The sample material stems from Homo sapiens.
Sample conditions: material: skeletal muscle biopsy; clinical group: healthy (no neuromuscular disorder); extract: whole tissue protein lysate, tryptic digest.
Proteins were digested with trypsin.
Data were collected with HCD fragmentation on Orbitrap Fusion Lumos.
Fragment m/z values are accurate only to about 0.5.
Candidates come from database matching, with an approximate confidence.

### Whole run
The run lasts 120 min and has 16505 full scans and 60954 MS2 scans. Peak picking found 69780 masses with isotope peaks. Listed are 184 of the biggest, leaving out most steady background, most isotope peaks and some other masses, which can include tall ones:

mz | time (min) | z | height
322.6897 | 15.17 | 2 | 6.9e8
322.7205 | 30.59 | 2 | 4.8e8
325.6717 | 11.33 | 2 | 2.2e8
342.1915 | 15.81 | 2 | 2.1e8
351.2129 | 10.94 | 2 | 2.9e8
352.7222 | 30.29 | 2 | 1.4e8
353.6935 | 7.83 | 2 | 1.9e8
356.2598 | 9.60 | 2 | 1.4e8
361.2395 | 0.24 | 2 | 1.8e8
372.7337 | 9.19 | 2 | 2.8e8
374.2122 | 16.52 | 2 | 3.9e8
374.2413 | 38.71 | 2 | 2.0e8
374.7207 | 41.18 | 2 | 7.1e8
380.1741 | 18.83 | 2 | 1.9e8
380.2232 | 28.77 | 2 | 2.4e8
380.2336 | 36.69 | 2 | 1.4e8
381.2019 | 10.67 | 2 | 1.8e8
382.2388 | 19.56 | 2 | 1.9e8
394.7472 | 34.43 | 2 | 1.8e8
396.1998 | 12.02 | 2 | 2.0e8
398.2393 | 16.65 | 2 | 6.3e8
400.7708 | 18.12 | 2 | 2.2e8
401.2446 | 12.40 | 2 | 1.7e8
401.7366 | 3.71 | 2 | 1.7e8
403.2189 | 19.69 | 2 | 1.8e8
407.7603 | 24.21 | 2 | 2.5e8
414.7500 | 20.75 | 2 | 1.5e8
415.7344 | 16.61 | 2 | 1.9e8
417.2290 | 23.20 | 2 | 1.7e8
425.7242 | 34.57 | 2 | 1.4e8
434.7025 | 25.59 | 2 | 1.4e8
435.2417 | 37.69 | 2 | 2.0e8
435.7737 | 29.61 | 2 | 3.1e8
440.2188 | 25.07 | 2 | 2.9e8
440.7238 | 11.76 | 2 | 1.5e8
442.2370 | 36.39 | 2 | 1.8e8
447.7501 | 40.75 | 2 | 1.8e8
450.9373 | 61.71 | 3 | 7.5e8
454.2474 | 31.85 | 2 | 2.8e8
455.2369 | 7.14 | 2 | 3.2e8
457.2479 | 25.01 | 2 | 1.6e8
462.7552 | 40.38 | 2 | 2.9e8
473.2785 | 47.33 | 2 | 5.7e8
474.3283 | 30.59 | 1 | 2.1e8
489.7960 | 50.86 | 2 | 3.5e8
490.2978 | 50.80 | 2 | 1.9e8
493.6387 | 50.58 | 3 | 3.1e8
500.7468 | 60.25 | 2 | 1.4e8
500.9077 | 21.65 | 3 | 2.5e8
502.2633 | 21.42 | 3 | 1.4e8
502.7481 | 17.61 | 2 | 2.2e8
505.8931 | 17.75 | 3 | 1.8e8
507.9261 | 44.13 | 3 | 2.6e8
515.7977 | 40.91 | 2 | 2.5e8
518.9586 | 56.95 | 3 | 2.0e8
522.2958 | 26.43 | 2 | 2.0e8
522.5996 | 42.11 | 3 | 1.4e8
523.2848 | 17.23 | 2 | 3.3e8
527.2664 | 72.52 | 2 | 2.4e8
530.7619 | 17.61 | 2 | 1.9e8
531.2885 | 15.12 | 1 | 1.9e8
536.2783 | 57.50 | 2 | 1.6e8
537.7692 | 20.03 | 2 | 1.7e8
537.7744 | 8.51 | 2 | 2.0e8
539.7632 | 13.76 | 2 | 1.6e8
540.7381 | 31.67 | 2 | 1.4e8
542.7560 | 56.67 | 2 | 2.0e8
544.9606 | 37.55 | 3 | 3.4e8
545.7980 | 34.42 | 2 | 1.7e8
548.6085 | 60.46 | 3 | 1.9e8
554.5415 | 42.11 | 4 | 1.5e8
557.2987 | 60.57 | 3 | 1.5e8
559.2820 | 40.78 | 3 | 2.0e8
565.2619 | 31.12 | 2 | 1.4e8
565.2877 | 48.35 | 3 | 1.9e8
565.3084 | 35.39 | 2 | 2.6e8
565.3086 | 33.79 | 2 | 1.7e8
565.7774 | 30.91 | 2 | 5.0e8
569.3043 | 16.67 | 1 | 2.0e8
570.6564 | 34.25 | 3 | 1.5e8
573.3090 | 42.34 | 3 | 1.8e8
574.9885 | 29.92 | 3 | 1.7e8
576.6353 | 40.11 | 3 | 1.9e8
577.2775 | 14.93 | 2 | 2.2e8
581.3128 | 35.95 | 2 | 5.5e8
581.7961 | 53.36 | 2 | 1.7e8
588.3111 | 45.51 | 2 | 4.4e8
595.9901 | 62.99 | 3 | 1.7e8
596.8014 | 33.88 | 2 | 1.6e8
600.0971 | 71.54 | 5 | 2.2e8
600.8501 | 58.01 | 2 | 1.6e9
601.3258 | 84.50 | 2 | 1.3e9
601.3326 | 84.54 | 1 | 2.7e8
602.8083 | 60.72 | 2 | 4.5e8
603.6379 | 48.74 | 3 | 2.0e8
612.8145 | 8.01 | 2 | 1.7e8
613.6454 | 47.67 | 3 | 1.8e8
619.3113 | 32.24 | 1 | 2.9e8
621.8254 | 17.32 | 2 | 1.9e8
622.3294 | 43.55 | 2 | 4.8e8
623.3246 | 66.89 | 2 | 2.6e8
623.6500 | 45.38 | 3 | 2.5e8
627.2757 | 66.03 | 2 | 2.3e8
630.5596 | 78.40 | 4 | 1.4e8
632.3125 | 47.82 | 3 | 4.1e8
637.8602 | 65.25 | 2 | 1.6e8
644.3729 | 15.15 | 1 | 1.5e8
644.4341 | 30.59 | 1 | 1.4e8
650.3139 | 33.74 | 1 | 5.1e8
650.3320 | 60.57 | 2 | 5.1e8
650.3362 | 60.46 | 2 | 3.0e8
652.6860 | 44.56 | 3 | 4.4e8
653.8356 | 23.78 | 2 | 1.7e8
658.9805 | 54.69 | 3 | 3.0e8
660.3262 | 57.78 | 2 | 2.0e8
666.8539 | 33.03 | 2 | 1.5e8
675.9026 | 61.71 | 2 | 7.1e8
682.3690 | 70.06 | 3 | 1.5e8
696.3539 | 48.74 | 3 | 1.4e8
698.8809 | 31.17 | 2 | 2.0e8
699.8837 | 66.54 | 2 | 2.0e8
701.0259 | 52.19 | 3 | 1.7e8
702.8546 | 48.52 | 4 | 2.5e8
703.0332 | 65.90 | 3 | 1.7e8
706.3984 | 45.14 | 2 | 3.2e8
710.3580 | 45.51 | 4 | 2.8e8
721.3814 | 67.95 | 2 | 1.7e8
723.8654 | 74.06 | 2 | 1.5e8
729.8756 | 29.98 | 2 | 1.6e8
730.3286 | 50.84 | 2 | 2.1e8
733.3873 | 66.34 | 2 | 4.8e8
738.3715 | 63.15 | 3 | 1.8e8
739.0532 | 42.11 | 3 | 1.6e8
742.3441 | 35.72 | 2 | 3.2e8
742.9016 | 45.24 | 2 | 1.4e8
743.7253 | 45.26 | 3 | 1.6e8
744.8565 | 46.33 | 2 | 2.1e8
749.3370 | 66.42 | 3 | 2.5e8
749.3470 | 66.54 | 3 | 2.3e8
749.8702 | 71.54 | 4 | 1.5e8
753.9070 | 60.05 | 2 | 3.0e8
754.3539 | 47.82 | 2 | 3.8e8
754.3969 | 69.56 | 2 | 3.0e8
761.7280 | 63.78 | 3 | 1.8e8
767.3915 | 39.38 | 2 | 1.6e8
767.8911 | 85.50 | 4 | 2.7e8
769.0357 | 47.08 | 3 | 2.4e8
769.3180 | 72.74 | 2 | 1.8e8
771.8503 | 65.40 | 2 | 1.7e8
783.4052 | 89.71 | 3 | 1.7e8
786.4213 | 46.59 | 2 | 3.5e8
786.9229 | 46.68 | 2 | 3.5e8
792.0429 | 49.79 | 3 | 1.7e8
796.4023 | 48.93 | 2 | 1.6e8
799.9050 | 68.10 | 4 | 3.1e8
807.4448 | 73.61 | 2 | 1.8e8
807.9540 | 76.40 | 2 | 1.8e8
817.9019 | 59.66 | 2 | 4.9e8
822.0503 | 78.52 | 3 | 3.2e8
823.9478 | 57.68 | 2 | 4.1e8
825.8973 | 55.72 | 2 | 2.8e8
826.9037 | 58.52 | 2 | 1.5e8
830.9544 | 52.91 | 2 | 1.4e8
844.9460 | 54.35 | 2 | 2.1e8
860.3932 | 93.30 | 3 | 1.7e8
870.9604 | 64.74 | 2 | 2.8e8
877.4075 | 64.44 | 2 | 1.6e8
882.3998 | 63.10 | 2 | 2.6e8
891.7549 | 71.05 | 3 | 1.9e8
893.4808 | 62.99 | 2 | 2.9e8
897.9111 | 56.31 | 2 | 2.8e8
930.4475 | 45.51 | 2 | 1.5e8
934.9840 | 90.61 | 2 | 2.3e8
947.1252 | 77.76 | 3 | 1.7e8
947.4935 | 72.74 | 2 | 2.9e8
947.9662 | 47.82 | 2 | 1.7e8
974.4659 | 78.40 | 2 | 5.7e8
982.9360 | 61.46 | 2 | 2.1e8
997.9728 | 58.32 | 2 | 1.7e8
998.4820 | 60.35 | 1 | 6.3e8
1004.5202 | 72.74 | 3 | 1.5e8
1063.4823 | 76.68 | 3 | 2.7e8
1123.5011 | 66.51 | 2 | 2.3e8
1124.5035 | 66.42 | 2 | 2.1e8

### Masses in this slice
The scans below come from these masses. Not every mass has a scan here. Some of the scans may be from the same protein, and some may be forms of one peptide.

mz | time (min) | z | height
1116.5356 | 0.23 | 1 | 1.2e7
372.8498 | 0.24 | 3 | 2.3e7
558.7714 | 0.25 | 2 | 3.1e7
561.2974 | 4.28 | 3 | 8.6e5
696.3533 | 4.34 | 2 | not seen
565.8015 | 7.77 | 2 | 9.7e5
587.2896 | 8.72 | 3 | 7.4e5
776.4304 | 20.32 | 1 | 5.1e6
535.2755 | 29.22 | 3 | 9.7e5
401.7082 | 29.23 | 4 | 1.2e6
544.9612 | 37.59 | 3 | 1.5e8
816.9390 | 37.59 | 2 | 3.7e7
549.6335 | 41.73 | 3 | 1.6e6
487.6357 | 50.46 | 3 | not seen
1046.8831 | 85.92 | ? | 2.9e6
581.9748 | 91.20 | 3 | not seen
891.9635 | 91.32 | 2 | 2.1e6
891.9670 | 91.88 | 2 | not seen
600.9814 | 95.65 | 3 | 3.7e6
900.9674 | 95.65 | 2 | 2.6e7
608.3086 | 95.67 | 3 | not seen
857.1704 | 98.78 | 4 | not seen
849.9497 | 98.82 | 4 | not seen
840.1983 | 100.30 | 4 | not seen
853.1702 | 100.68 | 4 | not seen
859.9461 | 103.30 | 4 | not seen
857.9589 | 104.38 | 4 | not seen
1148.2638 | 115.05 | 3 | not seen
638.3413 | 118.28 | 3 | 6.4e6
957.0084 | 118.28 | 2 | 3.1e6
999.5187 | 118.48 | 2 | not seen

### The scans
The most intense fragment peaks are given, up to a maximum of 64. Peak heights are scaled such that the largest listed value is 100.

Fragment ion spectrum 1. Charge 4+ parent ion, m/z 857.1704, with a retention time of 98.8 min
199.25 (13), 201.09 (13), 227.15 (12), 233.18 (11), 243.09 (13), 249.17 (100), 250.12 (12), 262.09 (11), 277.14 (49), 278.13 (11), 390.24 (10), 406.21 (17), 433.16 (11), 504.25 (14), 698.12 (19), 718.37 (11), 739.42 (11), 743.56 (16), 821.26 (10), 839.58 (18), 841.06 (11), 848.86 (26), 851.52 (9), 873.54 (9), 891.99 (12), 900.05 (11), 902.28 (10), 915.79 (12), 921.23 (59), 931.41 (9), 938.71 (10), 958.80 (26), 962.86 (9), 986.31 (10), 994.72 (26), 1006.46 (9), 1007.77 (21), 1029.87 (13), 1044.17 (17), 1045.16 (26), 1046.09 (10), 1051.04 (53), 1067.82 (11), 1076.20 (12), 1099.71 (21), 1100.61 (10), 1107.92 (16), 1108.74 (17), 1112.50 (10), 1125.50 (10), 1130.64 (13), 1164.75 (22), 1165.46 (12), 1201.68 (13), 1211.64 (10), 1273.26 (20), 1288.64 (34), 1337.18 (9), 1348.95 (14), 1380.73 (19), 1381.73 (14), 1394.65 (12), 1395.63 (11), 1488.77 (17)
Peptide: YLEFISECIIQVLQSKHPGDFGADAQGAM(ox)NK, strong, 90%; or YLEFISECIIQVLQSKHP(ox)GDFGADAQGAMNK, very weak, 5%
From: Myoglobin (MB, P02144)
Fragment annotation for the first candidate:
243.09	y2-H2O+
249.17	a2+
277.14	b2+
390.24	y3-H2O+
406.21	b3+
718.37	y7-NH3+
848.86	y24+++
891.99	y25+++ or b24-H2O+++
921.23	y9+
994.72	y19++
1007.77	y28+++ or b17-H2O++
1044.17	y20++
1107.92	y21++
1125.50	y11+
1164.75	y22++
1211.64	b10+
1288.64	b23++
1337.18	y25++ or b24-H2O++
1380.73	y26++
1394.65	y14+
1395.63	y14+ 13C

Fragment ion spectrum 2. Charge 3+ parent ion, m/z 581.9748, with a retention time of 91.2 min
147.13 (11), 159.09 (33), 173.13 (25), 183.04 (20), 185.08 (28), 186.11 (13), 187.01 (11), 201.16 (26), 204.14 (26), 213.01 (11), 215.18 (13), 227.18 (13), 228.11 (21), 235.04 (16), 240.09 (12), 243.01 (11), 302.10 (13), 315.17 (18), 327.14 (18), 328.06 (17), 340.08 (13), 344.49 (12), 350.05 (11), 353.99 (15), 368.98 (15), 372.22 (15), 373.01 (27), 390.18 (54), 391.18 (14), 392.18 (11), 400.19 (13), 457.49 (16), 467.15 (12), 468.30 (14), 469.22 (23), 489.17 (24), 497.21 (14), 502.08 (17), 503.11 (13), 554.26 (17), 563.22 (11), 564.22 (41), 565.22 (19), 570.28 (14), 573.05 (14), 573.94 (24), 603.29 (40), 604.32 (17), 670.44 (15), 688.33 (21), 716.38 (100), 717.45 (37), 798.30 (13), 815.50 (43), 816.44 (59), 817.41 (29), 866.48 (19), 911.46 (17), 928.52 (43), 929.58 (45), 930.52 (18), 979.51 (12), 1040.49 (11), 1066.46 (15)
Peptide: LSDGEWQLVLNVWGK, very strong, 99%
From: Myoglobin (MB, P02144)
Fragment annotation:
147.13	y1+
159.09	Imm-W
173.13	a2+
201.16	b2+
204.14	y2+
372.22	y3-H2O+
390.18	y3+
391.18	y3+ 13C
489.17	y4+
603.29	y5+
604.32	y5+ 13C
688.33	b6+
716.38	y6+
717.45	y6+ 13C
798.30	b7-H2O+
815.50	y7+
928.52	y8+

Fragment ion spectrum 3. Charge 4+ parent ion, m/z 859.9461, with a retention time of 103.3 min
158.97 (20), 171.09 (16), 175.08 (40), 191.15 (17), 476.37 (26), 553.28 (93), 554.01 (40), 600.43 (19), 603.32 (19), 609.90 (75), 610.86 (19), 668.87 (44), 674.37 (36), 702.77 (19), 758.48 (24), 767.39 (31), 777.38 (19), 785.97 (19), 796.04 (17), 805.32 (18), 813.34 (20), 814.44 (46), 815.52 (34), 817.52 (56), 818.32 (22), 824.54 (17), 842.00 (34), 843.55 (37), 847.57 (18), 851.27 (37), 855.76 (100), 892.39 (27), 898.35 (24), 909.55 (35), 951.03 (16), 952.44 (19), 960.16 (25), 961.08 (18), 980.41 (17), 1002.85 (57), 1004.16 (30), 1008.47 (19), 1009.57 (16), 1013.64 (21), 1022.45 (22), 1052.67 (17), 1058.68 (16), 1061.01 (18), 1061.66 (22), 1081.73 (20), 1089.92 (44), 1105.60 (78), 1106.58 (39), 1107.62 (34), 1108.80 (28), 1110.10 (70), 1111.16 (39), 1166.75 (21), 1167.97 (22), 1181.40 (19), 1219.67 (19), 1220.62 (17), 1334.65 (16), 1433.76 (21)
Peptide: none found

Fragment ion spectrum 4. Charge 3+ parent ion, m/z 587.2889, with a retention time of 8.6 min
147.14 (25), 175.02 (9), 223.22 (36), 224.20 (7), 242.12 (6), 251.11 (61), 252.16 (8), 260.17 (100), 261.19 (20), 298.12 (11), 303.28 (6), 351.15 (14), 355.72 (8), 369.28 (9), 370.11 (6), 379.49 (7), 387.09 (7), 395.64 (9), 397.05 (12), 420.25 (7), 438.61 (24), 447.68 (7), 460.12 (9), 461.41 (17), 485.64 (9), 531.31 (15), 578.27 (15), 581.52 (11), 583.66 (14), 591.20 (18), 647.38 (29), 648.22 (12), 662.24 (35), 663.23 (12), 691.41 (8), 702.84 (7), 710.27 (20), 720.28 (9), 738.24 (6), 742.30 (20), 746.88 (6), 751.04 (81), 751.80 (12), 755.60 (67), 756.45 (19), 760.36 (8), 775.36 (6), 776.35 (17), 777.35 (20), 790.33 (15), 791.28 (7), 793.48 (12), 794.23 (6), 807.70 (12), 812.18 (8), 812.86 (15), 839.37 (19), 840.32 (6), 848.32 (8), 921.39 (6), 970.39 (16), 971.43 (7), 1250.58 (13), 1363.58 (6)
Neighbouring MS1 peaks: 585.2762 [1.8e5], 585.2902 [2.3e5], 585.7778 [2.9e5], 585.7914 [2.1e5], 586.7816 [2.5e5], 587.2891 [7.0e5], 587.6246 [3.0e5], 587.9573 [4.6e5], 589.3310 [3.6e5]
Peptide: HLKSEDEMKASEDLK, very strong, 99%
From: Myoglobin (MB, P02144)
Fragment annotation:
147.14	y1+
223.22	a2+
242.12	y2-H2O+
251.11	b2+
260.17	y2+
298.12	b5++
351.15	a3+ or y9+++
355.72	b6++
395.64	y7++
420.25	b7++
461.41	y8++ or y12+++
485.64	b8++
578.27	b5-NH3+
581.52	precursor-H2O+++
583.66	y10++
591.20	y5+
662.24	y6+
663.23	y6+ 13C
691.41	y12++
710.27	b6+
742.30	b13-NH3++ or b13-H2O++
751.04	b13++
755.60	y13++
790.33	y7+
791.28	y7+ 13C
807.70	b14++
812.18	y14++
839.37	b7+
840.32	b7+ 13C
921.39	y8+
970.39	b8+
971.43	b8+ 13C
1363.58	y12-H2O+

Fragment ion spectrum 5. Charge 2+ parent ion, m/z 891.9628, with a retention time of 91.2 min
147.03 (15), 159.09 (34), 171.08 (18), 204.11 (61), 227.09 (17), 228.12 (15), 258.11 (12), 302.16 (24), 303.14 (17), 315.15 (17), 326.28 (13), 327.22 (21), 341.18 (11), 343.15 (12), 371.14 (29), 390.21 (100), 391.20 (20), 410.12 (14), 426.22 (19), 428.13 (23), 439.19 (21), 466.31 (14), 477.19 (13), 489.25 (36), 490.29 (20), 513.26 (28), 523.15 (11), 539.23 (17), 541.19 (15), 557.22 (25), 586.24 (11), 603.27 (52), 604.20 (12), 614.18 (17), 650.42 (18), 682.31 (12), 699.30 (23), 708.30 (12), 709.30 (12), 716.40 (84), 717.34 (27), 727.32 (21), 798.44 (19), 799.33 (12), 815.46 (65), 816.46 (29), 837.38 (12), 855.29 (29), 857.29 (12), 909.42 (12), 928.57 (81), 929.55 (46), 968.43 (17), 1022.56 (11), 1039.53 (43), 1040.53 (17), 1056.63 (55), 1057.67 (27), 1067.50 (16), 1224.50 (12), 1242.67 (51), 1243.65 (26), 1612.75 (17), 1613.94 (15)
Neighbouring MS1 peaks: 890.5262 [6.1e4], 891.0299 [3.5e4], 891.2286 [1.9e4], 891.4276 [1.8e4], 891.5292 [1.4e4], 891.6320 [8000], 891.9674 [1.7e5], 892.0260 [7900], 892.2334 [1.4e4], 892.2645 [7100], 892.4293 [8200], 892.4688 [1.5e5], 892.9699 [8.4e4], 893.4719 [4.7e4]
Relative to scan 2, the neutral mass is about 39.01 Da heavier. The peaks in common include scan 2's y1+, y2+, y3+, y4+, y5+, y6+, y7+ and y8+. Shifted by that mass: scan 2's b6+ to 727.32 (b7+ here).
Peptide: GLSD(-h2o)GEWQLVLNVWGK, weak, 55%; or GLSDGE(-h2o)WQLVLNVWGK, very weak, 30%
From: Myoglobin (MB, P02144)
Fragment annotation for the first candidate:
147.03	y1+
159.09	Imm-W
171.08	b2+
204.11	y2+
258.11	b3+
327.22	a4+
390.21	y3+
391.20	y3+ 13C
489.25	y4+
513.26	a6+
523.15	b6-H2O+
541.19	b6+
586.24	y5-NH3+
603.27	y5+
604.20	y5+ 13C
699.30	a7+
716.40	y6+
717.34	y6+ 13C
727.32	b7+
798.44	y7-NH3+
799.33	y7-NH3+ 13C
815.46	y7+
816.46	y7+ 13C
837.38	b8-H2O+
855.29	b8+
928.57	y8+
929.55	y8+ 13C
968.43	b9+
1039.53	a10+ or y9-NH3+
1056.63	y9+
1057.67	y9+ 13C
1067.50	b10+
1242.67	y10+
1243.65	y10+ 13C
1612.75	y14+
1613.94	y14+ 13C

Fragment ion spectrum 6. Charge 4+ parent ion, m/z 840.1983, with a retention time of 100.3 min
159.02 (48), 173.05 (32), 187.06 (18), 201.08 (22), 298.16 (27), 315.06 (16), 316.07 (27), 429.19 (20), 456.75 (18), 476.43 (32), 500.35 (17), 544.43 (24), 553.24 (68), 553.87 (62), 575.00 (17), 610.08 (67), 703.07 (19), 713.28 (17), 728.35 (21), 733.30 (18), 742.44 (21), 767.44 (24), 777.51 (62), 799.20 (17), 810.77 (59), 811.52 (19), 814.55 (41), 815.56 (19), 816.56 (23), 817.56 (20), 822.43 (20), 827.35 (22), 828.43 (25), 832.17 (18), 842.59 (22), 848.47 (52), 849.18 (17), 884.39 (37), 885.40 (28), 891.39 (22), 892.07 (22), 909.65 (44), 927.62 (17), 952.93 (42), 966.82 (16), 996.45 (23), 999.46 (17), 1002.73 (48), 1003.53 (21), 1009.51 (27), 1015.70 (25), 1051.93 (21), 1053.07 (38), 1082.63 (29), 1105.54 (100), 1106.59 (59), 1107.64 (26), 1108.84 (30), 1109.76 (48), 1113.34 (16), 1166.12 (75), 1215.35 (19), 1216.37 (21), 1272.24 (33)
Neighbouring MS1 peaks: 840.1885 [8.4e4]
Peptide: LSDGEWQLVLNVWGKVEADIPGHGQEVLIR, very strong, 99%
From: Myoglobin (MB, P02144)
Fragment annotation:
159.02	Imm-W
173.05	a2+
201.08	b2+
298.16	b3-H2O+
316.07	b3+
476.43	y8++
500.35	y4+
553.24	y10++
610.08	y11++
703.07	y13++
767.44	y14++
777.51	y21+++
810.77	y22+++
814.55	y7+
815.56	y7+ 13C
848.47	y23+++
909.65	y17++
952.93	y25+++
1002.73	y18++
1051.93	y19++
1105.54	y10+
1106.59	y10+ 13C
1166.12	y21++
1215.35	y22++

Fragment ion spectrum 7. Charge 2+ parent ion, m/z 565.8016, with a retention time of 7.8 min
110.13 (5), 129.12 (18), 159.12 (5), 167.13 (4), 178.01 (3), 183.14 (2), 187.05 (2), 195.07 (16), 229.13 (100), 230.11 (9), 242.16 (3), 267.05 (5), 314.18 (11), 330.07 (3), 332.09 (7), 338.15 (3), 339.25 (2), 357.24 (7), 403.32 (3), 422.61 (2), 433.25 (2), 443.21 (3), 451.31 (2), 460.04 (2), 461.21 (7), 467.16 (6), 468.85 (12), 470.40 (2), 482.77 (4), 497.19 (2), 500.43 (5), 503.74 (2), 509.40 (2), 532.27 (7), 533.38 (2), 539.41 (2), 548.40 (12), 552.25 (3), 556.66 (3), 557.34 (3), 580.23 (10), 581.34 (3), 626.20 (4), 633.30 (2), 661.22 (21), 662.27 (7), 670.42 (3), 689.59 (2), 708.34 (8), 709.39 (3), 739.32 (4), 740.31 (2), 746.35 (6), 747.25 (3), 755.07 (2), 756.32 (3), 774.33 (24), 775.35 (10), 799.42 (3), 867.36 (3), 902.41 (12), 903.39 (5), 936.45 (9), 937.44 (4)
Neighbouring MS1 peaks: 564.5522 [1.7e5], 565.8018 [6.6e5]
Peptide: GHHEAEIKPL, weak, 50%; or GHHEAELKPL, weak, 50%
From: Myoglobin (MB, P02144)
Fragment annotation for the first candidate:
110.13	Imm-H
167.13	a2+
195.07	b2+
229.13	y2+
314.18	b3-H2O+
332.09	b3+
357.24	y3+
443.21	b4-H2O+
461.21	b4+
468.85	y8++
470.40	y4+
532.27	b5+
533.38	b5+ 13C
661.22	b6+
662.27	b6+ 13C
670.42	y6+
746.35	a7+
756.32	b7-H2O+
774.33	b7+
775.35	b7+ 13C
799.42	y7+
902.41	b8+
903.39	b8+ 13C
936.45	y8+
937.44	y8+ 13C

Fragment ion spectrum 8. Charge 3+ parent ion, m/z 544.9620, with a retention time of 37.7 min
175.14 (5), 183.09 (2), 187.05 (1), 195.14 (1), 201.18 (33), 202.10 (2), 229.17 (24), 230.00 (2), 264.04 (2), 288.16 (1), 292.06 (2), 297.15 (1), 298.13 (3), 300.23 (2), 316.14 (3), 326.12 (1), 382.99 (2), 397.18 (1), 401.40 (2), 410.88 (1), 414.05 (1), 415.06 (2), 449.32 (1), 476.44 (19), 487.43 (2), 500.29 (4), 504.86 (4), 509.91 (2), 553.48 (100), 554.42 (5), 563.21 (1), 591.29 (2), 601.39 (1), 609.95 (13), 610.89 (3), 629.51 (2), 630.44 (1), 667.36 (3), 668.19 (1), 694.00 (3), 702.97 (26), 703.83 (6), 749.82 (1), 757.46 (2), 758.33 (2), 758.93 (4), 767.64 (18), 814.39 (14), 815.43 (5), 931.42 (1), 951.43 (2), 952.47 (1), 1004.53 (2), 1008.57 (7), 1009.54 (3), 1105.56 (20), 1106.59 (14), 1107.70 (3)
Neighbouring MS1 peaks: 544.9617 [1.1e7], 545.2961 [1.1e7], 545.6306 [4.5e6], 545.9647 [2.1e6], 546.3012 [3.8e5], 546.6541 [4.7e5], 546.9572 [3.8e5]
Compared with scan 6, the neutral mass is about 1724.90 Da lighter. The peaks in common include that scan's y7+, y8++, y10+, y10++, y11++, y13++ and y14++.
Peptide: VEADIPGHGQEVLIR, very strong, 99%
From: Myoglobin (MB, P02144)
Fragment annotation:
175.14	y1+
201.18	a2+ or y3++
229.17	b2+
300.23	b3+
476.44	y8++
504.86	y9++
553.48	y10++
609.95	y11++
629.51	y5+
630.44	y5+ 13C
667.36	y12++
694.00	y13-H2O++
702.97	y13++
757.46	y6+
767.64	y14++
814.39	y7+
815.43	y7+ 13C
951.43	y8+
952.47	y8+ 13C
1008.57	y9+
1009.54	y9+ 13C
1105.56	y10+
1106.59	y10+ 13C

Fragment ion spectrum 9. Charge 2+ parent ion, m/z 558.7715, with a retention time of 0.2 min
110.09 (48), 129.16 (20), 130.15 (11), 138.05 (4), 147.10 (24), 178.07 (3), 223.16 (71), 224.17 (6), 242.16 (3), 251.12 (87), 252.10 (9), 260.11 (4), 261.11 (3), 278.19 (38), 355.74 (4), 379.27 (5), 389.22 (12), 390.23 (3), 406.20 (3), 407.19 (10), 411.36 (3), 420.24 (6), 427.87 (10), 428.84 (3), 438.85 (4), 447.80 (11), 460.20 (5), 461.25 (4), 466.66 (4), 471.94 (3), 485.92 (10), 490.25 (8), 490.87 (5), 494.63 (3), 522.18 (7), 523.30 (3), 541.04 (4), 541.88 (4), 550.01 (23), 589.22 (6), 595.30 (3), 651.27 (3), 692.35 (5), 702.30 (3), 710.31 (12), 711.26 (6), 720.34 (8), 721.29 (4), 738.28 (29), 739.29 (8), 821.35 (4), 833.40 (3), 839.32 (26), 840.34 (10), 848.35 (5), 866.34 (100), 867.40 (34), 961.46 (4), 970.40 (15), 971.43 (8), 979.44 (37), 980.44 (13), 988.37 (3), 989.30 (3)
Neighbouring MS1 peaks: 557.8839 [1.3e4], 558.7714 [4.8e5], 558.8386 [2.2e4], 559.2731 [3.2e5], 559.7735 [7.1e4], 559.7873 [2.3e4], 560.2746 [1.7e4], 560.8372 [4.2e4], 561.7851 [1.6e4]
Against scan 4, this peptide measures about 643.32 Da lighter. The peaks in common include that scan's b2+, b6+, b7+, b8+, b8++ and y1+. Shifted by that mass, divided by the ion's charge: scan 4's y8+ to 278.19 (y2+ here), y14++ to 490.25 (y8++ here).
Peptide: HLKSEDEMK, very strong, 99%
From: Myoglobin (MB, P02144)
Fragment annotation:
129.16	y1-H2O+
147.10	y1+
223.16	a2+
251.12	b2+
260.11	y2-H2O+
278.19	y2+
379.27	b3+
389.22	y3-H2O+
407.19	y3+
485.92	b8++
490.25	y8++
522.18	y4+
523.30	y4+ 13C
550.01	precursor-H2O++
595.30	b5+
651.27	y5+
692.35	b6-H2O+
710.31	b6+
711.26	b6+ 13C
720.34	y6-H2O+
738.28	y6+
739.29	y6+ 13C
821.35	b7-H2O+
839.32	b7+
840.34	b7+ 13C
848.35	y7-H2O+
866.34	y7+
867.40	y7+ 13C
961.46	y8-H2O+
970.40	b8+
971.43	b8+ 13C
979.44	y8+
980.44	y8+ 13C

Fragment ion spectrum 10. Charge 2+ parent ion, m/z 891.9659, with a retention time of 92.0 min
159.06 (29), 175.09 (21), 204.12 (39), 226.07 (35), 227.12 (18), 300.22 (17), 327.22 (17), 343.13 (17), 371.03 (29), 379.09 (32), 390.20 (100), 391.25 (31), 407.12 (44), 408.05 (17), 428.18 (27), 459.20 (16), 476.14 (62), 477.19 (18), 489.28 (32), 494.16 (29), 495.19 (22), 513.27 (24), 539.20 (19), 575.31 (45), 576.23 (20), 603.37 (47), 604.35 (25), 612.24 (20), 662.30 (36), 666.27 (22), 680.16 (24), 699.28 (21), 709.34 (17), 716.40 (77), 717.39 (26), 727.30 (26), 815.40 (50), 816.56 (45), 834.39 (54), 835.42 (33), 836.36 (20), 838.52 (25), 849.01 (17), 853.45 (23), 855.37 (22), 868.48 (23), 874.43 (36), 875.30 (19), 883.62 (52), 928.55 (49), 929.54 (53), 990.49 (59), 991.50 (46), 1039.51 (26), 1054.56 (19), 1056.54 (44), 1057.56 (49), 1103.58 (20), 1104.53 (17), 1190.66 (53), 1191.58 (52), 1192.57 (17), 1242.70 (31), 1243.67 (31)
Peptide: GLSD(-h2o)GEWQLVLNVWGK, weak, 50%; or GLSDGE(-h2o)WQLVLNVWGK, very weak, 25%; or GLS(-h2o)DGEWQLVLNVWGK, very weak, 15%
From: Myoglobin (MB, P02144)
Fragment annotation for the first candidate:
159.06	Imm-W
204.12	y2+
327.22	a4+
390.20	y3+
391.25	y3+ 13C
489.28	y4+
513.27	a6+
603.37	y5+
604.35	y5+ 13C
699.28	a7+
709.34	b7-H2O+
716.40	y6+
717.39	y6+ 13C
727.30	b7+
815.40	y7+
855.37	b8+
928.55	y8+
1039.51	a10+ or y9-NH3+
1056.54	y9+
1242.70	y10+
1243.67	y10+ 13C

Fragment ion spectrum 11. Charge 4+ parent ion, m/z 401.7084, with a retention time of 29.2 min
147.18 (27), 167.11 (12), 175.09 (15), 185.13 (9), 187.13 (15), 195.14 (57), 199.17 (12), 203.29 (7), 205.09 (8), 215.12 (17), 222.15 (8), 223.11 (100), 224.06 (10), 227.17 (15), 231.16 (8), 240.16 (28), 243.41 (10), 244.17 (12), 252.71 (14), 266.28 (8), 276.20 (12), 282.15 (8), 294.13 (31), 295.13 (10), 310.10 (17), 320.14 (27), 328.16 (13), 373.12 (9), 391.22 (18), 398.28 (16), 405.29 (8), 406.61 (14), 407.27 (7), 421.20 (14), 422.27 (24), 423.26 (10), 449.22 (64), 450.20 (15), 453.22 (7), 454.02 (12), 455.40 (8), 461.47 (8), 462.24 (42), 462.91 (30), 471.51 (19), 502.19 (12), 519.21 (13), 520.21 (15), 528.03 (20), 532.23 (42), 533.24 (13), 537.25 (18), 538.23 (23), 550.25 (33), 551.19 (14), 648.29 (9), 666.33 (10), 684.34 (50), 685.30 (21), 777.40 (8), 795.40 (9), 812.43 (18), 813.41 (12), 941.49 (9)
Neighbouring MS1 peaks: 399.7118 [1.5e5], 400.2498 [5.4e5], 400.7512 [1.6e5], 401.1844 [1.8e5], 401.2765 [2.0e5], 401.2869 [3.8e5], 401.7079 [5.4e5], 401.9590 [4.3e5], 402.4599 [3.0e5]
Peptide: (fo)-GHPETLEKFDKFK, strong, 85%
From: Myoglobin (MB, P02144)
Fragment annotation:
147.18	y1+
195.14	a2+
205.09	b2-H2O+
223.11	b2+
294.13	y2+
320.14	b3+
405.29	y3-NH3+
421.20	a4+
422.27	y3+
449.22	b4+
450.20	b4+ 13C
461.47	y11+++
462.24	y7-H2O++
471.51	y7++
528.03	y8++
532.23	b5-H2O+
533.24	b5-H2O+ 13C
537.25	y4+
550.25	b5+
551.19	b5+ 13C
666.33	y5-H2O+
684.34	y5+
685.30	y5+ 13C
795.40	y6-NH3+
812.43	y6+
813.41	y6+ 13C
941.49	y7+

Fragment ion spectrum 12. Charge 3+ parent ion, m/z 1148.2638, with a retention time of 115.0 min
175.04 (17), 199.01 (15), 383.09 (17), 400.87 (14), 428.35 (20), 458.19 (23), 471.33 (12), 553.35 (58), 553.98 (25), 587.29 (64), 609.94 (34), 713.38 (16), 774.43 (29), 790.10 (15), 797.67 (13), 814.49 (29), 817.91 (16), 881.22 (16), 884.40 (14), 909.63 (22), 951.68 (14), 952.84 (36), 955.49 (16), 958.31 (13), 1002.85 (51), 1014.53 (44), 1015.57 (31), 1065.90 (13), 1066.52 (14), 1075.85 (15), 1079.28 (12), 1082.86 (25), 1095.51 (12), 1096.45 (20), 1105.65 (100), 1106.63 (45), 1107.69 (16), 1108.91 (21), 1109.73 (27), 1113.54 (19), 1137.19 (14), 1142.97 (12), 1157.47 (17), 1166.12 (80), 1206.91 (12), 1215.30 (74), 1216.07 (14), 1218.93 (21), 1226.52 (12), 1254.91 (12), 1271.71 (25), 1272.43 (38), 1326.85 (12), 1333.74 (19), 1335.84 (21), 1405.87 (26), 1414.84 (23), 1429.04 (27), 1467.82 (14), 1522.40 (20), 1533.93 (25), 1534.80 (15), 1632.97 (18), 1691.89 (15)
Compared with scan 6, the neutral mass is about 85.01 Da heavier. Recurring here: scan 6's y10+, y10++, y11++, y17++, y18++, y21++, y22++ and y25+++.
Peptide: (fo)-GLSDGEWQLVLNVWGKVEADIPGHGQEVLIR, weak, 50%
From: Myoglobin (MB, P02144), if the peptide is right
Fragment annotation:
175.04	y1+
199.01	b2+
458.19	b5+
553.35	y10++
587.29	b6+
609.94	y11++
814.49	y7+
881.22	y16++
884.40	b8-NH3+
909.63	y17++
951.68	y8+
952.84	y25+++
955.49	b17++
1002.85	y18++
1014.53	b9+
1015.57	b9+ 13C
1095.51	b10-H2O+
1096.45	b10-NH3+
1105.65	y10+
1106.63	y10+ 13C
1113.54	b10+
1166.12	y21++
1215.30	y22++
1226.52	b11+
1271.71	y23++
1326.85	y24-H2O++
1333.74	y12+
1335.84	y24++
1429.04	y25++
1533.93	y14+
1534.80	y14+ 13C
1632.97	y15+

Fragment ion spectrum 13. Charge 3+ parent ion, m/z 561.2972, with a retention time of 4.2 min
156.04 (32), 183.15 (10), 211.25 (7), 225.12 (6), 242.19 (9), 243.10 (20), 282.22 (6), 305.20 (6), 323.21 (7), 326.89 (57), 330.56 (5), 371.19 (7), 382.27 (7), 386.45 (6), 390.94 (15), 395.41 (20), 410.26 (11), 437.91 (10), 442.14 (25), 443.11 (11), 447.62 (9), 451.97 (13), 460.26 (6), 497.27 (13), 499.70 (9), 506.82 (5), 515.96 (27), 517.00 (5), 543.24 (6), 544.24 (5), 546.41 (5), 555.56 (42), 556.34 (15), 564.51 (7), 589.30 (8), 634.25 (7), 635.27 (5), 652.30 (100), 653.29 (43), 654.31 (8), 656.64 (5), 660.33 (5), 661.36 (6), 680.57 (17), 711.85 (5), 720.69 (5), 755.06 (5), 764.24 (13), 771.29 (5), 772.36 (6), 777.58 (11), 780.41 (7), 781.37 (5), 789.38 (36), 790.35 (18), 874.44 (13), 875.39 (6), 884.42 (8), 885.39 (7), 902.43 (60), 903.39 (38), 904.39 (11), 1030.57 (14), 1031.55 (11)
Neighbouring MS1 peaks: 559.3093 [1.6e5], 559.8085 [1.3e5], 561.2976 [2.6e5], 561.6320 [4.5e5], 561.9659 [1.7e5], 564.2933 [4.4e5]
Peptide: KGHHEAEIKPLAQSH, weak, 50%; or KGHHEAELKPLAQSH, weak, 50%
From: Myoglobin (MB, P02144)
Fragment annotation for the first candidate:
156.04	y1+
225.12	y2-H2O+
243.10	y2+
305.20	b3-H2O+
323.21	b3+
326.89	y6++
371.19	y3+
390.94	y7++
395.41	b7++
437.91	b12+++
442.14	y4+
447.62	y8++
451.97	b8++
460.26	b4+
499.70	y13+++
506.82	b9-H2O++
515.96	b9++
555.56	precursor-H2O+++
564.51	b10++
589.30	b5+
634.25	y6-H2O+
652.30	y6+
653.29	y6+ 13C
660.33	b6+
680.57	y12++
764.24	b14++
772.36	b7-NH3+
777.58	y14++
780.41	y7+
781.37	y7+ 13C
789.38	b7+
790.35	b7+ 13C
884.42	b8-H2O+
902.43	b8+
903.39	b8+ 13C
1030.57	b9+
1031.55	b9+ 13C

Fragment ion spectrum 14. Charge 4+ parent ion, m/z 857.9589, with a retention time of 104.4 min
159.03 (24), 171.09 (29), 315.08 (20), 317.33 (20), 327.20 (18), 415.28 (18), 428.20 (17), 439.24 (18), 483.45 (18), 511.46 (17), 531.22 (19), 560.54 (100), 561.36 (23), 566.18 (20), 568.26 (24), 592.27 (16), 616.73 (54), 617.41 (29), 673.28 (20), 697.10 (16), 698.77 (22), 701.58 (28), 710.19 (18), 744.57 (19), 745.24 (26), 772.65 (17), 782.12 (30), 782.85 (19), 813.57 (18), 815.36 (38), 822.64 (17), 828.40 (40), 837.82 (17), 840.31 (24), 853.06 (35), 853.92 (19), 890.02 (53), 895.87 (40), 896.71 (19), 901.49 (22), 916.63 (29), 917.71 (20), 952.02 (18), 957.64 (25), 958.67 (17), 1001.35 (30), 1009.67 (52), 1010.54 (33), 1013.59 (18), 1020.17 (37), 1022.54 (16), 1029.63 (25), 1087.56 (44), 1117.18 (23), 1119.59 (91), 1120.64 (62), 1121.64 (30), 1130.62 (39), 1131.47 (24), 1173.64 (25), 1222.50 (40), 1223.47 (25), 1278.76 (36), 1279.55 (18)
Peptide: GLSDGEWQLVLNVWGKVEADIPGHGQEVLIR(me), moderate, 65%; or GLSDGEWQLVLNVWGKVEADIPGHGQE(me)VLIR, very weak, 20%
From: Myoglobin (MB, P02144)
Fragment annotation for the first candidate:
159.03	Imm-W
171.09	b2+
415.28	y3+
483.45	y8++
531.22	a6+
560.54	y10++
616.73	y11++
744.57	y20+++
745.24	b7+
815.36	y22+++
828.40	y7+
853.06	y23+++
895.87	y24+++
916.63	y17++
957.64	y25+++
1009.67	y18++
1022.54	y9+
1119.59	y10+
1120.64	y10+ 13C
1222.50	y22++
1278.76	y23++

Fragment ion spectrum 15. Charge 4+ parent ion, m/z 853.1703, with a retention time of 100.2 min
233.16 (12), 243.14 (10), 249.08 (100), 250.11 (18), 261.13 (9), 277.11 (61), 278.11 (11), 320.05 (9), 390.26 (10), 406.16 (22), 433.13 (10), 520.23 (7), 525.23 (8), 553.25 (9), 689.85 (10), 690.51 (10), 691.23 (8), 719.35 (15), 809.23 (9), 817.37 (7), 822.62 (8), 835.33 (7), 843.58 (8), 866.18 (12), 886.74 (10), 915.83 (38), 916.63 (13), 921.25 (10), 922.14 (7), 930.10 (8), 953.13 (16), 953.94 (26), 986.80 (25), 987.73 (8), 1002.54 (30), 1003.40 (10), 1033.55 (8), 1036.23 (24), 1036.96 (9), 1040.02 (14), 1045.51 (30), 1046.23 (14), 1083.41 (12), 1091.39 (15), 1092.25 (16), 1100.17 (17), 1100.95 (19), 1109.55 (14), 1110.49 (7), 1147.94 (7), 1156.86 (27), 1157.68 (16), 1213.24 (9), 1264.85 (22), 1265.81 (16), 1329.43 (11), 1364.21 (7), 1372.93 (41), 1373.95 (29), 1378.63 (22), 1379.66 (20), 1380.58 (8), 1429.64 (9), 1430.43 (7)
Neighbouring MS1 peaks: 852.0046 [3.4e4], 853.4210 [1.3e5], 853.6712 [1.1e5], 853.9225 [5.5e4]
Relative to scan 1, the neutral mass is about 16.00 Da lighter. The peaks in common include scan 1's b2+ and b3+. Shifted by that mass, divided by the ion's charge: that scan's y11+ to 1109.55, y14+ to 1378.63, y19++ to 986.80, y20++ to 1036.23, y21++ to 1100.17.
Peptide: YLEFISECIIQVLQSKHPGDFGADAQGAMNK, very strong, 99%
From: Myoglobin (MB, P02144)
Fragment annotation:
243.14	y2-H2O+
249.08	a2+
261.13	y2+
277.11	b2+
406.16	b3+
520.23	y5+
525.23	a4+
553.25	b4+
689.85	y14++
691.23	y20+++
719.35	y7+
809.23	y23+++
817.37	y8-NH3+
822.62	y16++
843.58	y24+++
866.18	y17++
886.74	y25+++
915.83	y26+++
930.10	y18++
986.80	y19++
1002.54	y28+++
1036.23	y20++
1100.17	y21++
1109.55	y11+
1110.49	y11+ 13C
1156.86	y22++
1213.24	y23++
1264.85	y24++
1329.43	y25++
1372.93	y26++
1378.63	y14+
1379.66	y14+ 13C
1429.64	y27++

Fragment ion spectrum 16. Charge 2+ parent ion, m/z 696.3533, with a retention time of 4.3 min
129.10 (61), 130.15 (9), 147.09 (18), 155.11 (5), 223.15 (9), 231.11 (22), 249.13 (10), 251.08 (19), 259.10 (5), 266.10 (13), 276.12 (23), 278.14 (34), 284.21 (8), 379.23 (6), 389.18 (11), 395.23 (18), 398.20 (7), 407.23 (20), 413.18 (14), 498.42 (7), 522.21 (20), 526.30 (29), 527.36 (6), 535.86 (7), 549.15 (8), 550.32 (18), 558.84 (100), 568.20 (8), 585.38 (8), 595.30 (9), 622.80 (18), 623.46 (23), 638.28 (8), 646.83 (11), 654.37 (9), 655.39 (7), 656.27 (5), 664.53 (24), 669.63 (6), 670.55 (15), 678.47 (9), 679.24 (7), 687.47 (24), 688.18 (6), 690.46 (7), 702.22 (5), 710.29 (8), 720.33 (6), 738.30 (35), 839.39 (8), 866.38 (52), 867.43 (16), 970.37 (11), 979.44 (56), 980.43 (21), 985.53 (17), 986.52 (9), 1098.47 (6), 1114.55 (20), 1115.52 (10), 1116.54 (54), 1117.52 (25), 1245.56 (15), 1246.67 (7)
Compared with scan 9, this peptide measures about 275.16 Da heavier. Shared peaks include that scan's y1+, y2+, y3+, y4+, y6+, y7+ and y8+. Shifted by that mass: that scan's b2+ to 526.30 (b4+ here), b3+ to 654.37 (b5+ here), b6+ to 985.53 (b8+ here), b7+ to 1114.55 (b9+ here), b8+ to 1245.56 (b10+ here).
Peptide: FKHLKSEDEMK, very strong, 99%
From: Myoglobin (MB, P02144)
Fragment annotation:
129.10	y1-H2O+
147.09	y1+
259.10	b2-NH3+
276.12	b2+
278.14	y2+
389.18	y3-H2O+
395.23	b3-H2O+
407.23	y3+
413.18	b3+
498.42	a4+
522.21	y4+
526.30	b4+
527.36	b4+ 13C
558.84	y9++
622.80	y10++
654.37	b5+
687.47	precursor-H2O++
720.33	y6-H2O+
738.30	y6+
866.38	y7+
867.43	y7+ 13C
979.44	y8+
980.43	y8+ 13C
985.53	b8+
986.52	b8+ 13C
1098.47	y9-H2O+
1114.55	b9+
1115.52	b9+ 13C
1116.54	y9+
1117.52	y9+ 13C
1245.56	b10+
1246.67	b10+ 13C

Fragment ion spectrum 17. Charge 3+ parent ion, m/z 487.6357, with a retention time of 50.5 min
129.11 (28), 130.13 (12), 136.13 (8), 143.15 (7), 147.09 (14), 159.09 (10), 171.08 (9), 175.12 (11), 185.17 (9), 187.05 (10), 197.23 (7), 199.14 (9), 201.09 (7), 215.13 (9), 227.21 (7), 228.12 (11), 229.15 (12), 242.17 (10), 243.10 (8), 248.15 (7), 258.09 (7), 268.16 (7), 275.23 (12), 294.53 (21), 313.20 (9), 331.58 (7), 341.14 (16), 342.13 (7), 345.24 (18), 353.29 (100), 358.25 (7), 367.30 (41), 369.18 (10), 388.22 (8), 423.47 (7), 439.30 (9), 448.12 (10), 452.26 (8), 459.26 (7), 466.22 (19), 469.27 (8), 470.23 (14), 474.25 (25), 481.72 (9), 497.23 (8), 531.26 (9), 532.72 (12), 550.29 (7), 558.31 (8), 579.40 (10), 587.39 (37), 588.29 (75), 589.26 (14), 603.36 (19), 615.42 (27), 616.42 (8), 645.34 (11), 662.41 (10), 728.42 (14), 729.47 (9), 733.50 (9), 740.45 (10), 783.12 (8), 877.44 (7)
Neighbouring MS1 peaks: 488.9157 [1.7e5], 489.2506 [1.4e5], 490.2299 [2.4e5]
Peptide: HGATVLT(-h2o)ALGGILKK, strong, 85%
From: Myoglobin (MB, P02144)
Fragment annotation:
129.11	y1-H2O+
147.09	y1+
248.15	b3-H2O+
258.09	y2-NH3+
275.23	y2+
331.58	b7++
358.25	b8-H2O++
367.30	b8++
388.22	y3+
452.26	b10++
466.22	b5+
481.72	precursor-H2O+++
558.31	y5+
579.40	b6+
615.42	y6+
616.42	y6+ 13C
662.41	b7+ or y14++
728.42	y7+
733.50	b8+

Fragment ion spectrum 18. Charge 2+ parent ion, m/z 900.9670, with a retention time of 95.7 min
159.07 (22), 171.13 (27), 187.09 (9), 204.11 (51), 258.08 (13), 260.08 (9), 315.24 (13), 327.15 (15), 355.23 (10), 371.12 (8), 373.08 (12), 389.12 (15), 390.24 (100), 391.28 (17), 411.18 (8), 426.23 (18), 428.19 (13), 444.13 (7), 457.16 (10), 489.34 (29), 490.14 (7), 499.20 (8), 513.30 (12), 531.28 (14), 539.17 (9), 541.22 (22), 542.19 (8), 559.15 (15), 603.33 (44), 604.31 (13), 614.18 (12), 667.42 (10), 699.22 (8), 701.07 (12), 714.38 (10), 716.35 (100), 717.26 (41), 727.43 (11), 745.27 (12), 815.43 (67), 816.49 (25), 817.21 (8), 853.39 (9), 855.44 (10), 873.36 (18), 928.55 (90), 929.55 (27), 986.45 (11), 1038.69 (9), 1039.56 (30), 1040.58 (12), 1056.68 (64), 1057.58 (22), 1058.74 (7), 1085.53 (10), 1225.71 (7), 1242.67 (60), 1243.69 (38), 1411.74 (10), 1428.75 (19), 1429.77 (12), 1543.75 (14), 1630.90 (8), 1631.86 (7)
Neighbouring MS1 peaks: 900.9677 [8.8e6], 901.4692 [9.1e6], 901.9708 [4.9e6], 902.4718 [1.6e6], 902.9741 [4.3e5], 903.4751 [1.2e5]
Compared with scan 2, this peptide measures about 57.02 Da heavier. Recurring here: that scan's y2+, y3+, y4+, y5+, y6+, y7+ and y8+. Shifted by that mass: scan 2's b2+ to 258.08 (b3+ here), b6+ to 745.27 (b7+ here).
Peptide: GLSDGEWQLVLNVWGK, very strong, 99%
From: Myoglobin (MB, P02144)
Fragment annotation:
159.07	Imm-W
171.13	b2+
187.09	y2-NH3+
204.11	y2+
258.08	b3+
355.23	b4-H2O+
373.08	b4+
390.24	y3+
391.28	y3+ 13C
489.34	y4+
490.14	y4+ 13C
531.28	a6+
541.22	b6-H2O+
559.15	b6+
603.33	y5+
604.31	y5+ 13C
716.35	y6+
717.26	y6+ 13C
727.43	b7-H2O+
745.27	b7+
815.43	y7+
816.49	y7+ 13C
855.44	b8-H2O+
873.36	b8+
928.55	y8+
929.55	y8+ 13C
986.45	b9+
1039.56	y9-NH3+
1040.58	y9-NH3+ 13C
1056.68	y9+
1057.58	y9+ 13C
1085.53	b10+
1225.71	y10-NH3+
1242.67	y10+
1243.69	y10+ 13C
1411.74	b13+
1428.75	y12+
1429.77	y12+ 13C
1543.75	y13+
1630.90	y14+
1631.86	y14+ 13C

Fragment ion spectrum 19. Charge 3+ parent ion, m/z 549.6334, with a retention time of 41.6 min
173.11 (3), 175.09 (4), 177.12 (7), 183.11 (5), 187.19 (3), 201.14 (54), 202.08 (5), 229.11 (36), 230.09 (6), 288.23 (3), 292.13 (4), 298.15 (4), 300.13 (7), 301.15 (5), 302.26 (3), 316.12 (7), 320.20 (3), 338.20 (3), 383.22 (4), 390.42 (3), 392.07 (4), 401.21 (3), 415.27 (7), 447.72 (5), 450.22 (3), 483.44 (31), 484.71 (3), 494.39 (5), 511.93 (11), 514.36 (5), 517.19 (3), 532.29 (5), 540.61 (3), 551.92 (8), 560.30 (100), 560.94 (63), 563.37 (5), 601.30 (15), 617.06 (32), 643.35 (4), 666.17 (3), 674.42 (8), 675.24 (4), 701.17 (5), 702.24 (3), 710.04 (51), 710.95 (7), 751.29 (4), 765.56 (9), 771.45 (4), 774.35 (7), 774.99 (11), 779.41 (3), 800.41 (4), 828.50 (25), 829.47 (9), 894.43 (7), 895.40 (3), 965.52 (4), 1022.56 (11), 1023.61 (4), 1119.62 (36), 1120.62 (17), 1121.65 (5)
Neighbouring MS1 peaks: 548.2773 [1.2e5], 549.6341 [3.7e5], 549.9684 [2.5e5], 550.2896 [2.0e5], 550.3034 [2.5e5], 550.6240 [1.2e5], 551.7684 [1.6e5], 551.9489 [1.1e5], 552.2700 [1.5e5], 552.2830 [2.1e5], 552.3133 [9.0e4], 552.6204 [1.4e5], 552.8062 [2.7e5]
Relative to scan 8, the neutral mass is about 14.01 Da heavier. Recurring here: scan 8's b2+, b3+ and y1+. Moved by the same mass, divided by the ion's charge: scan 8's y5+ to 643.35, y6+ to 771.45, y7+ to 828.50, y8+ to 965.52, y8++ to 483.44.
Peptide: VEADIPGHGQE(me)VLIR, weak, 60%; or VEADIPGHGQEVLIR(me), very weak, 10%
From: Myoglobin (MB, P02144), if the peptide is right
Fragment annotation for the first candidate:
175.09	y1+
201.14	a2+
229.11	b2+
288.23	y2+
300.13	b3+
383.22	y3-H2O+
483.44	y8++
511.93	y9++
560.30	y10++
617.06	y11++
643.35	y5+
674.42	y12++
710.04	y13++
765.56	y14-H2O++
771.45	y6+
774.35	y14++
828.50	y7+
829.47	y7+ 13C
965.52	y8+
1022.56	y9+
1023.61	y9+ 13C
1119.62	y10+
1120.62	y10+ 13C

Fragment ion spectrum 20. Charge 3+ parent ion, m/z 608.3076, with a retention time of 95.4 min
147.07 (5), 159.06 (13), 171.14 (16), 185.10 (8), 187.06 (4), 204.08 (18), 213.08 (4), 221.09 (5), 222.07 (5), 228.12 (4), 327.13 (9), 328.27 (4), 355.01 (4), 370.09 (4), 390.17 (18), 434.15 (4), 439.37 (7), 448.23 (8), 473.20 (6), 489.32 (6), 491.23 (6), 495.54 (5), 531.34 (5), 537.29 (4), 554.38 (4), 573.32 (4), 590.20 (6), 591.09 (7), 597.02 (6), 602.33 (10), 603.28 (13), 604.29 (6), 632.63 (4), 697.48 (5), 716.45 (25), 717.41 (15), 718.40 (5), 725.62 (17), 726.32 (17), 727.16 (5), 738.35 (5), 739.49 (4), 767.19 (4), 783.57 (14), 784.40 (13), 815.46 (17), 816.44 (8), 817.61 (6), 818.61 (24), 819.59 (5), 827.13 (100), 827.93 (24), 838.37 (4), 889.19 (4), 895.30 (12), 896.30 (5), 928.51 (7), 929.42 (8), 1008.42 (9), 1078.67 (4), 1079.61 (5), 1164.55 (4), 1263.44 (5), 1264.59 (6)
Peptide: not identified

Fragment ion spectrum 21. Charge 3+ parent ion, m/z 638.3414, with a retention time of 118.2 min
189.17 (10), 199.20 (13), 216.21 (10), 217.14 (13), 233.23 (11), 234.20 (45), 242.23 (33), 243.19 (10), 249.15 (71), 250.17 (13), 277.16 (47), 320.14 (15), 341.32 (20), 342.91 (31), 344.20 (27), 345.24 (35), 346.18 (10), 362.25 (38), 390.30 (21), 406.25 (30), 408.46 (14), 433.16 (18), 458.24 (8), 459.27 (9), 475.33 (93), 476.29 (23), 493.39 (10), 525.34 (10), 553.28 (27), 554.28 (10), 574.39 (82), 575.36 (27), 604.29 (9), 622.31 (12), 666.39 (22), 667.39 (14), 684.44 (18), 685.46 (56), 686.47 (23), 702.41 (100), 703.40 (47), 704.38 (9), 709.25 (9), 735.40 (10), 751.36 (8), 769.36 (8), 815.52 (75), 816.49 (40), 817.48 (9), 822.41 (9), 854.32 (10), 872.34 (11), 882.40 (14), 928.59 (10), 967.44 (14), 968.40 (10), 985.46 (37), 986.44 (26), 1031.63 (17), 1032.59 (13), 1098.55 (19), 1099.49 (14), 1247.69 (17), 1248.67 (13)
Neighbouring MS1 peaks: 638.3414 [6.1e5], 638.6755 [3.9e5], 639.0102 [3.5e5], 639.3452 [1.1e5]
Compared with scan 15, this peptide measures about 1496.65 Da lighter. Recurring here: scan 15's b2+, b3+ and b4+. Moved by the same mass, divided by the ion's charge: scan 15's y22++ to 408.46 (y7++ here).
Peptide: YLEFISECIIQVLQSK, very strong, 99%
From: Myoglobin (MB, P02144)
Fragment annotation:
216.21	y2-H2O+
217.14	y2-NH3+
234.20	y2+
249.15	a2+
277.16	b2+
344.20	y3-H2O+
345.24	y3-NH3+
362.25	y3+
406.25	b3+
408.46	y7++
475.33	y4+
476.29	y4+ 13C
493.39	b8++
525.34	a4+
553.28	b4+
554.28	b4+ 13C
574.39	y5+
575.36	y5+ 13C
666.39	b5+
684.44	y6-H2O+
685.46	y6-NH3+
686.47	y6-NH3+ 13C
702.41	y6+
703.40	y6+ 13C
735.40	b6-H2O+
815.52	y7+
816.49	y7+ 13C
882.40	b7+
928.59	y8+
967.44	b8-H2O+
968.40	b8-H2O+ 13C
985.46	b8+
986.44	b8+ 13C
1031.63	y9+
1032.59	y9+ 13C
1098.55	b9+
1099.49	b9+ 13C
1247.69	y11+
1248.67	y11+ 13C

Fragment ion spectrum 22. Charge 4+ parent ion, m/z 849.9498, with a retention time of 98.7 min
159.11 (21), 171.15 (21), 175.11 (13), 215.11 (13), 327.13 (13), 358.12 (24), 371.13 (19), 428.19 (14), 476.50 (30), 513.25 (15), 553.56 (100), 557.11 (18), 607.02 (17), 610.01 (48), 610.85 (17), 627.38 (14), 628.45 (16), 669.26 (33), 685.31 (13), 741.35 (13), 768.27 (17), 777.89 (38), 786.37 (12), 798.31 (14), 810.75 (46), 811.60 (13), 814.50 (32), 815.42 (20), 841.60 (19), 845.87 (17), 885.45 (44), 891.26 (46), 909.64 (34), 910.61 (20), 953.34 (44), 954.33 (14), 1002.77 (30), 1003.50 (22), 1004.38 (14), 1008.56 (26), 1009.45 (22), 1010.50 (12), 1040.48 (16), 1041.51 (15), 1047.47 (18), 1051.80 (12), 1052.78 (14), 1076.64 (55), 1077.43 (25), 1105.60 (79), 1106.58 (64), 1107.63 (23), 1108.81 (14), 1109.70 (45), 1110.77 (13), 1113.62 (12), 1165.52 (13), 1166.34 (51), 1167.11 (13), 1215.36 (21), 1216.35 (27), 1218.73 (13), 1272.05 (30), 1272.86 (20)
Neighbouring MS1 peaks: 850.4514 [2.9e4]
Peptide: GLSD(-h2o)GEWQLVLNVWGKVEADIPGHGQEVLIR, weak, 50%; or GLSDGE(-h2o)WQLVLNVWGKVEADIPGHGQEVLIR, very weak, 25%; or GLS(-h2o)DGEWQLVLNVWGKVEADIPGHGQEVLIR, very weak, 15%
From: Myoglobin (MB, P02144)
Fragment annotation for the first candidate:
159.11	Imm-W
171.15	b2+
175.11	y1+
327.13	a4+
476.50	y8++
513.25	a6+
553.56	y10++
607.02	y17+++
610.01	y11++
777.89	y21+++
810.75	y22+++
814.50	y7+
815.42	y7+ 13C
891.26	y24+++
909.64	y17++
953.34	y25+++
1002.77	y18++
1008.56	y9+
1047.47	y28+++
1076.64	y29+++
1105.60	y10+
1106.58	y10+ 13C
1165.52	y21++
1215.36	y22++
1218.73	y11+
1272.05	y23++

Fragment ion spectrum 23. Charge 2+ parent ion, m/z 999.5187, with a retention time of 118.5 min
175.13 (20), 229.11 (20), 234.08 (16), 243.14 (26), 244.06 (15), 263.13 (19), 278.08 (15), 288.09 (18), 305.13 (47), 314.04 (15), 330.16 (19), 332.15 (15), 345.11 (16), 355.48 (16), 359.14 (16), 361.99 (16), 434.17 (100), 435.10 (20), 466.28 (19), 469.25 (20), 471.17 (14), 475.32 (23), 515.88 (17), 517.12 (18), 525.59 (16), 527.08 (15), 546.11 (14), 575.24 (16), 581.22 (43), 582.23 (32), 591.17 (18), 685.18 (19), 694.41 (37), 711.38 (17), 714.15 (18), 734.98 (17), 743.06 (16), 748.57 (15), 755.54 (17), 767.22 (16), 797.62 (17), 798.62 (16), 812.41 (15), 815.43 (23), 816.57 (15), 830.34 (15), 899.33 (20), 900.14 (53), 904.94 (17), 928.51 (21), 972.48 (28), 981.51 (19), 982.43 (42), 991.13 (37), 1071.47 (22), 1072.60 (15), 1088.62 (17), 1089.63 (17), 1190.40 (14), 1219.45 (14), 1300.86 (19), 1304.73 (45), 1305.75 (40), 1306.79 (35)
Relative to scan 21, this peptide measures about 85.02 Da heavier. Recurring here: scan 21's y2+, y4+, y7+ and y8+.
Peptide: (fo)-YLEFISEC(cam)IIQVLQSK, strong, 90%
From: Myoglobin (MB, P02144)
Fragment annotation:
234.08	y2+
305.13	b2+
345.11	y3-NH3+
434.17	b3+
435.10	b3+ 13C
475.32	y4+
581.22	b4+
694.41	b5+
815.43	y7+
816.57	y7+ 13C
928.51	y8+
1088.62	y9+
1304.73	y11+
1305.75	y11+ 13C

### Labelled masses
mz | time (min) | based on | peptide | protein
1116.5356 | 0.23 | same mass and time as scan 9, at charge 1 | HLKSEDEMK | MB
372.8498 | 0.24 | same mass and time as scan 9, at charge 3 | HLKSEDEMK | MB
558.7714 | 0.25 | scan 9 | HLKSEDEMK | MB
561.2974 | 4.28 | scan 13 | KGHHEAEIKPLAQSH (I or L uncertain) | MB
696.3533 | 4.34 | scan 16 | FKHLKSEDEMK | MB
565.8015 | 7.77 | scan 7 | GHHEAEIKPL (I or L uncertain) | MB
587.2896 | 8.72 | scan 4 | HLKSEDEMKASEDLK | MB
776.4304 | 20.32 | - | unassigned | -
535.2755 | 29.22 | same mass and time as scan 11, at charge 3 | (fo)-GHPETLEKFDKFK | MB
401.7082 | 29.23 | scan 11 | (fo)-GHPETLEKFDKFK | MB
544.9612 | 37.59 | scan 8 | VEADIPGHGQEVLIR | MB
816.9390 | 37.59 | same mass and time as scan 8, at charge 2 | VEADIPGHGQEVLIR | MB
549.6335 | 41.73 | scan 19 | VEADIPGHGQE(me)VLIR (uncertain) | MB, if the peptide is right
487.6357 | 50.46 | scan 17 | HGATVLT(-h2o)ALGGILKK | MB
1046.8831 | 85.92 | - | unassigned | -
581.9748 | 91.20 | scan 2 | LSDGEWQLVLNVWGK | MB
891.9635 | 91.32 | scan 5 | GLSD(-h2o)GEWQLVLNVWGK (site uncertain) | MB
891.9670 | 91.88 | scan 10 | GLSD(-h2o)GEWQLVLNVWGK (site uncertain) | MB
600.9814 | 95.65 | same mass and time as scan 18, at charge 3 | GLSDGEWQLVLNVWGK | MB
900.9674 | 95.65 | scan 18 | GLSDGEWQLVLNVWGK | MB
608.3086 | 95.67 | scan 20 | unassigned | -
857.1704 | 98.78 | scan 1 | YLEFISECIIQVLQSKHPGDFGADAQGAM(ox)NK (site uncertain) | MB
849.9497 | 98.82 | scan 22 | GLSD(-h2o)GEWQLVLNVWGKVEADIPGHGQEVLIR (site uncertain) | MB
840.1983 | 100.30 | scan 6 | LSDGEWQLVLNVWGKVEADIPGHGQEVLIR | MB
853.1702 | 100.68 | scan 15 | YLEFISECIIQVLQSKHPGDFGADAQGAMNK | MB
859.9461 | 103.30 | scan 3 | unassigned | -
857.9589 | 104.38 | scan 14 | GLSDGEWQLVLNVWGKVEADIPGHGQEVLIR(me) (site uncertain) | MB
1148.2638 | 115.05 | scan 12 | (fo)-GLSDGEWQLVLNVWGKVEADIPGHGQEVLIR (uncertain) | MB, if the peptide is right
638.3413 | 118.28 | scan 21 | YLEFISECIIQVLQSK | MB
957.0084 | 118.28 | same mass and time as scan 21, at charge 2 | YLEFISECIIQVLQSK | MB
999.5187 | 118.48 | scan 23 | (fo)-YLEFISEC(cam)IIQVLQSK | MB

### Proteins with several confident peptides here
- Scans 1, 2, 4, 5, 6, 7, 8, 9, 10, 11, 13, 14, 15, 16, 17, 18, 21, 22 and 23: 14 peptides of Myoglobin (MB, P02144). These scans cover residues 2-32, 36-63, 65-94 and 104-134 of its 154 residues. Scans 12 and 19 may belong here too.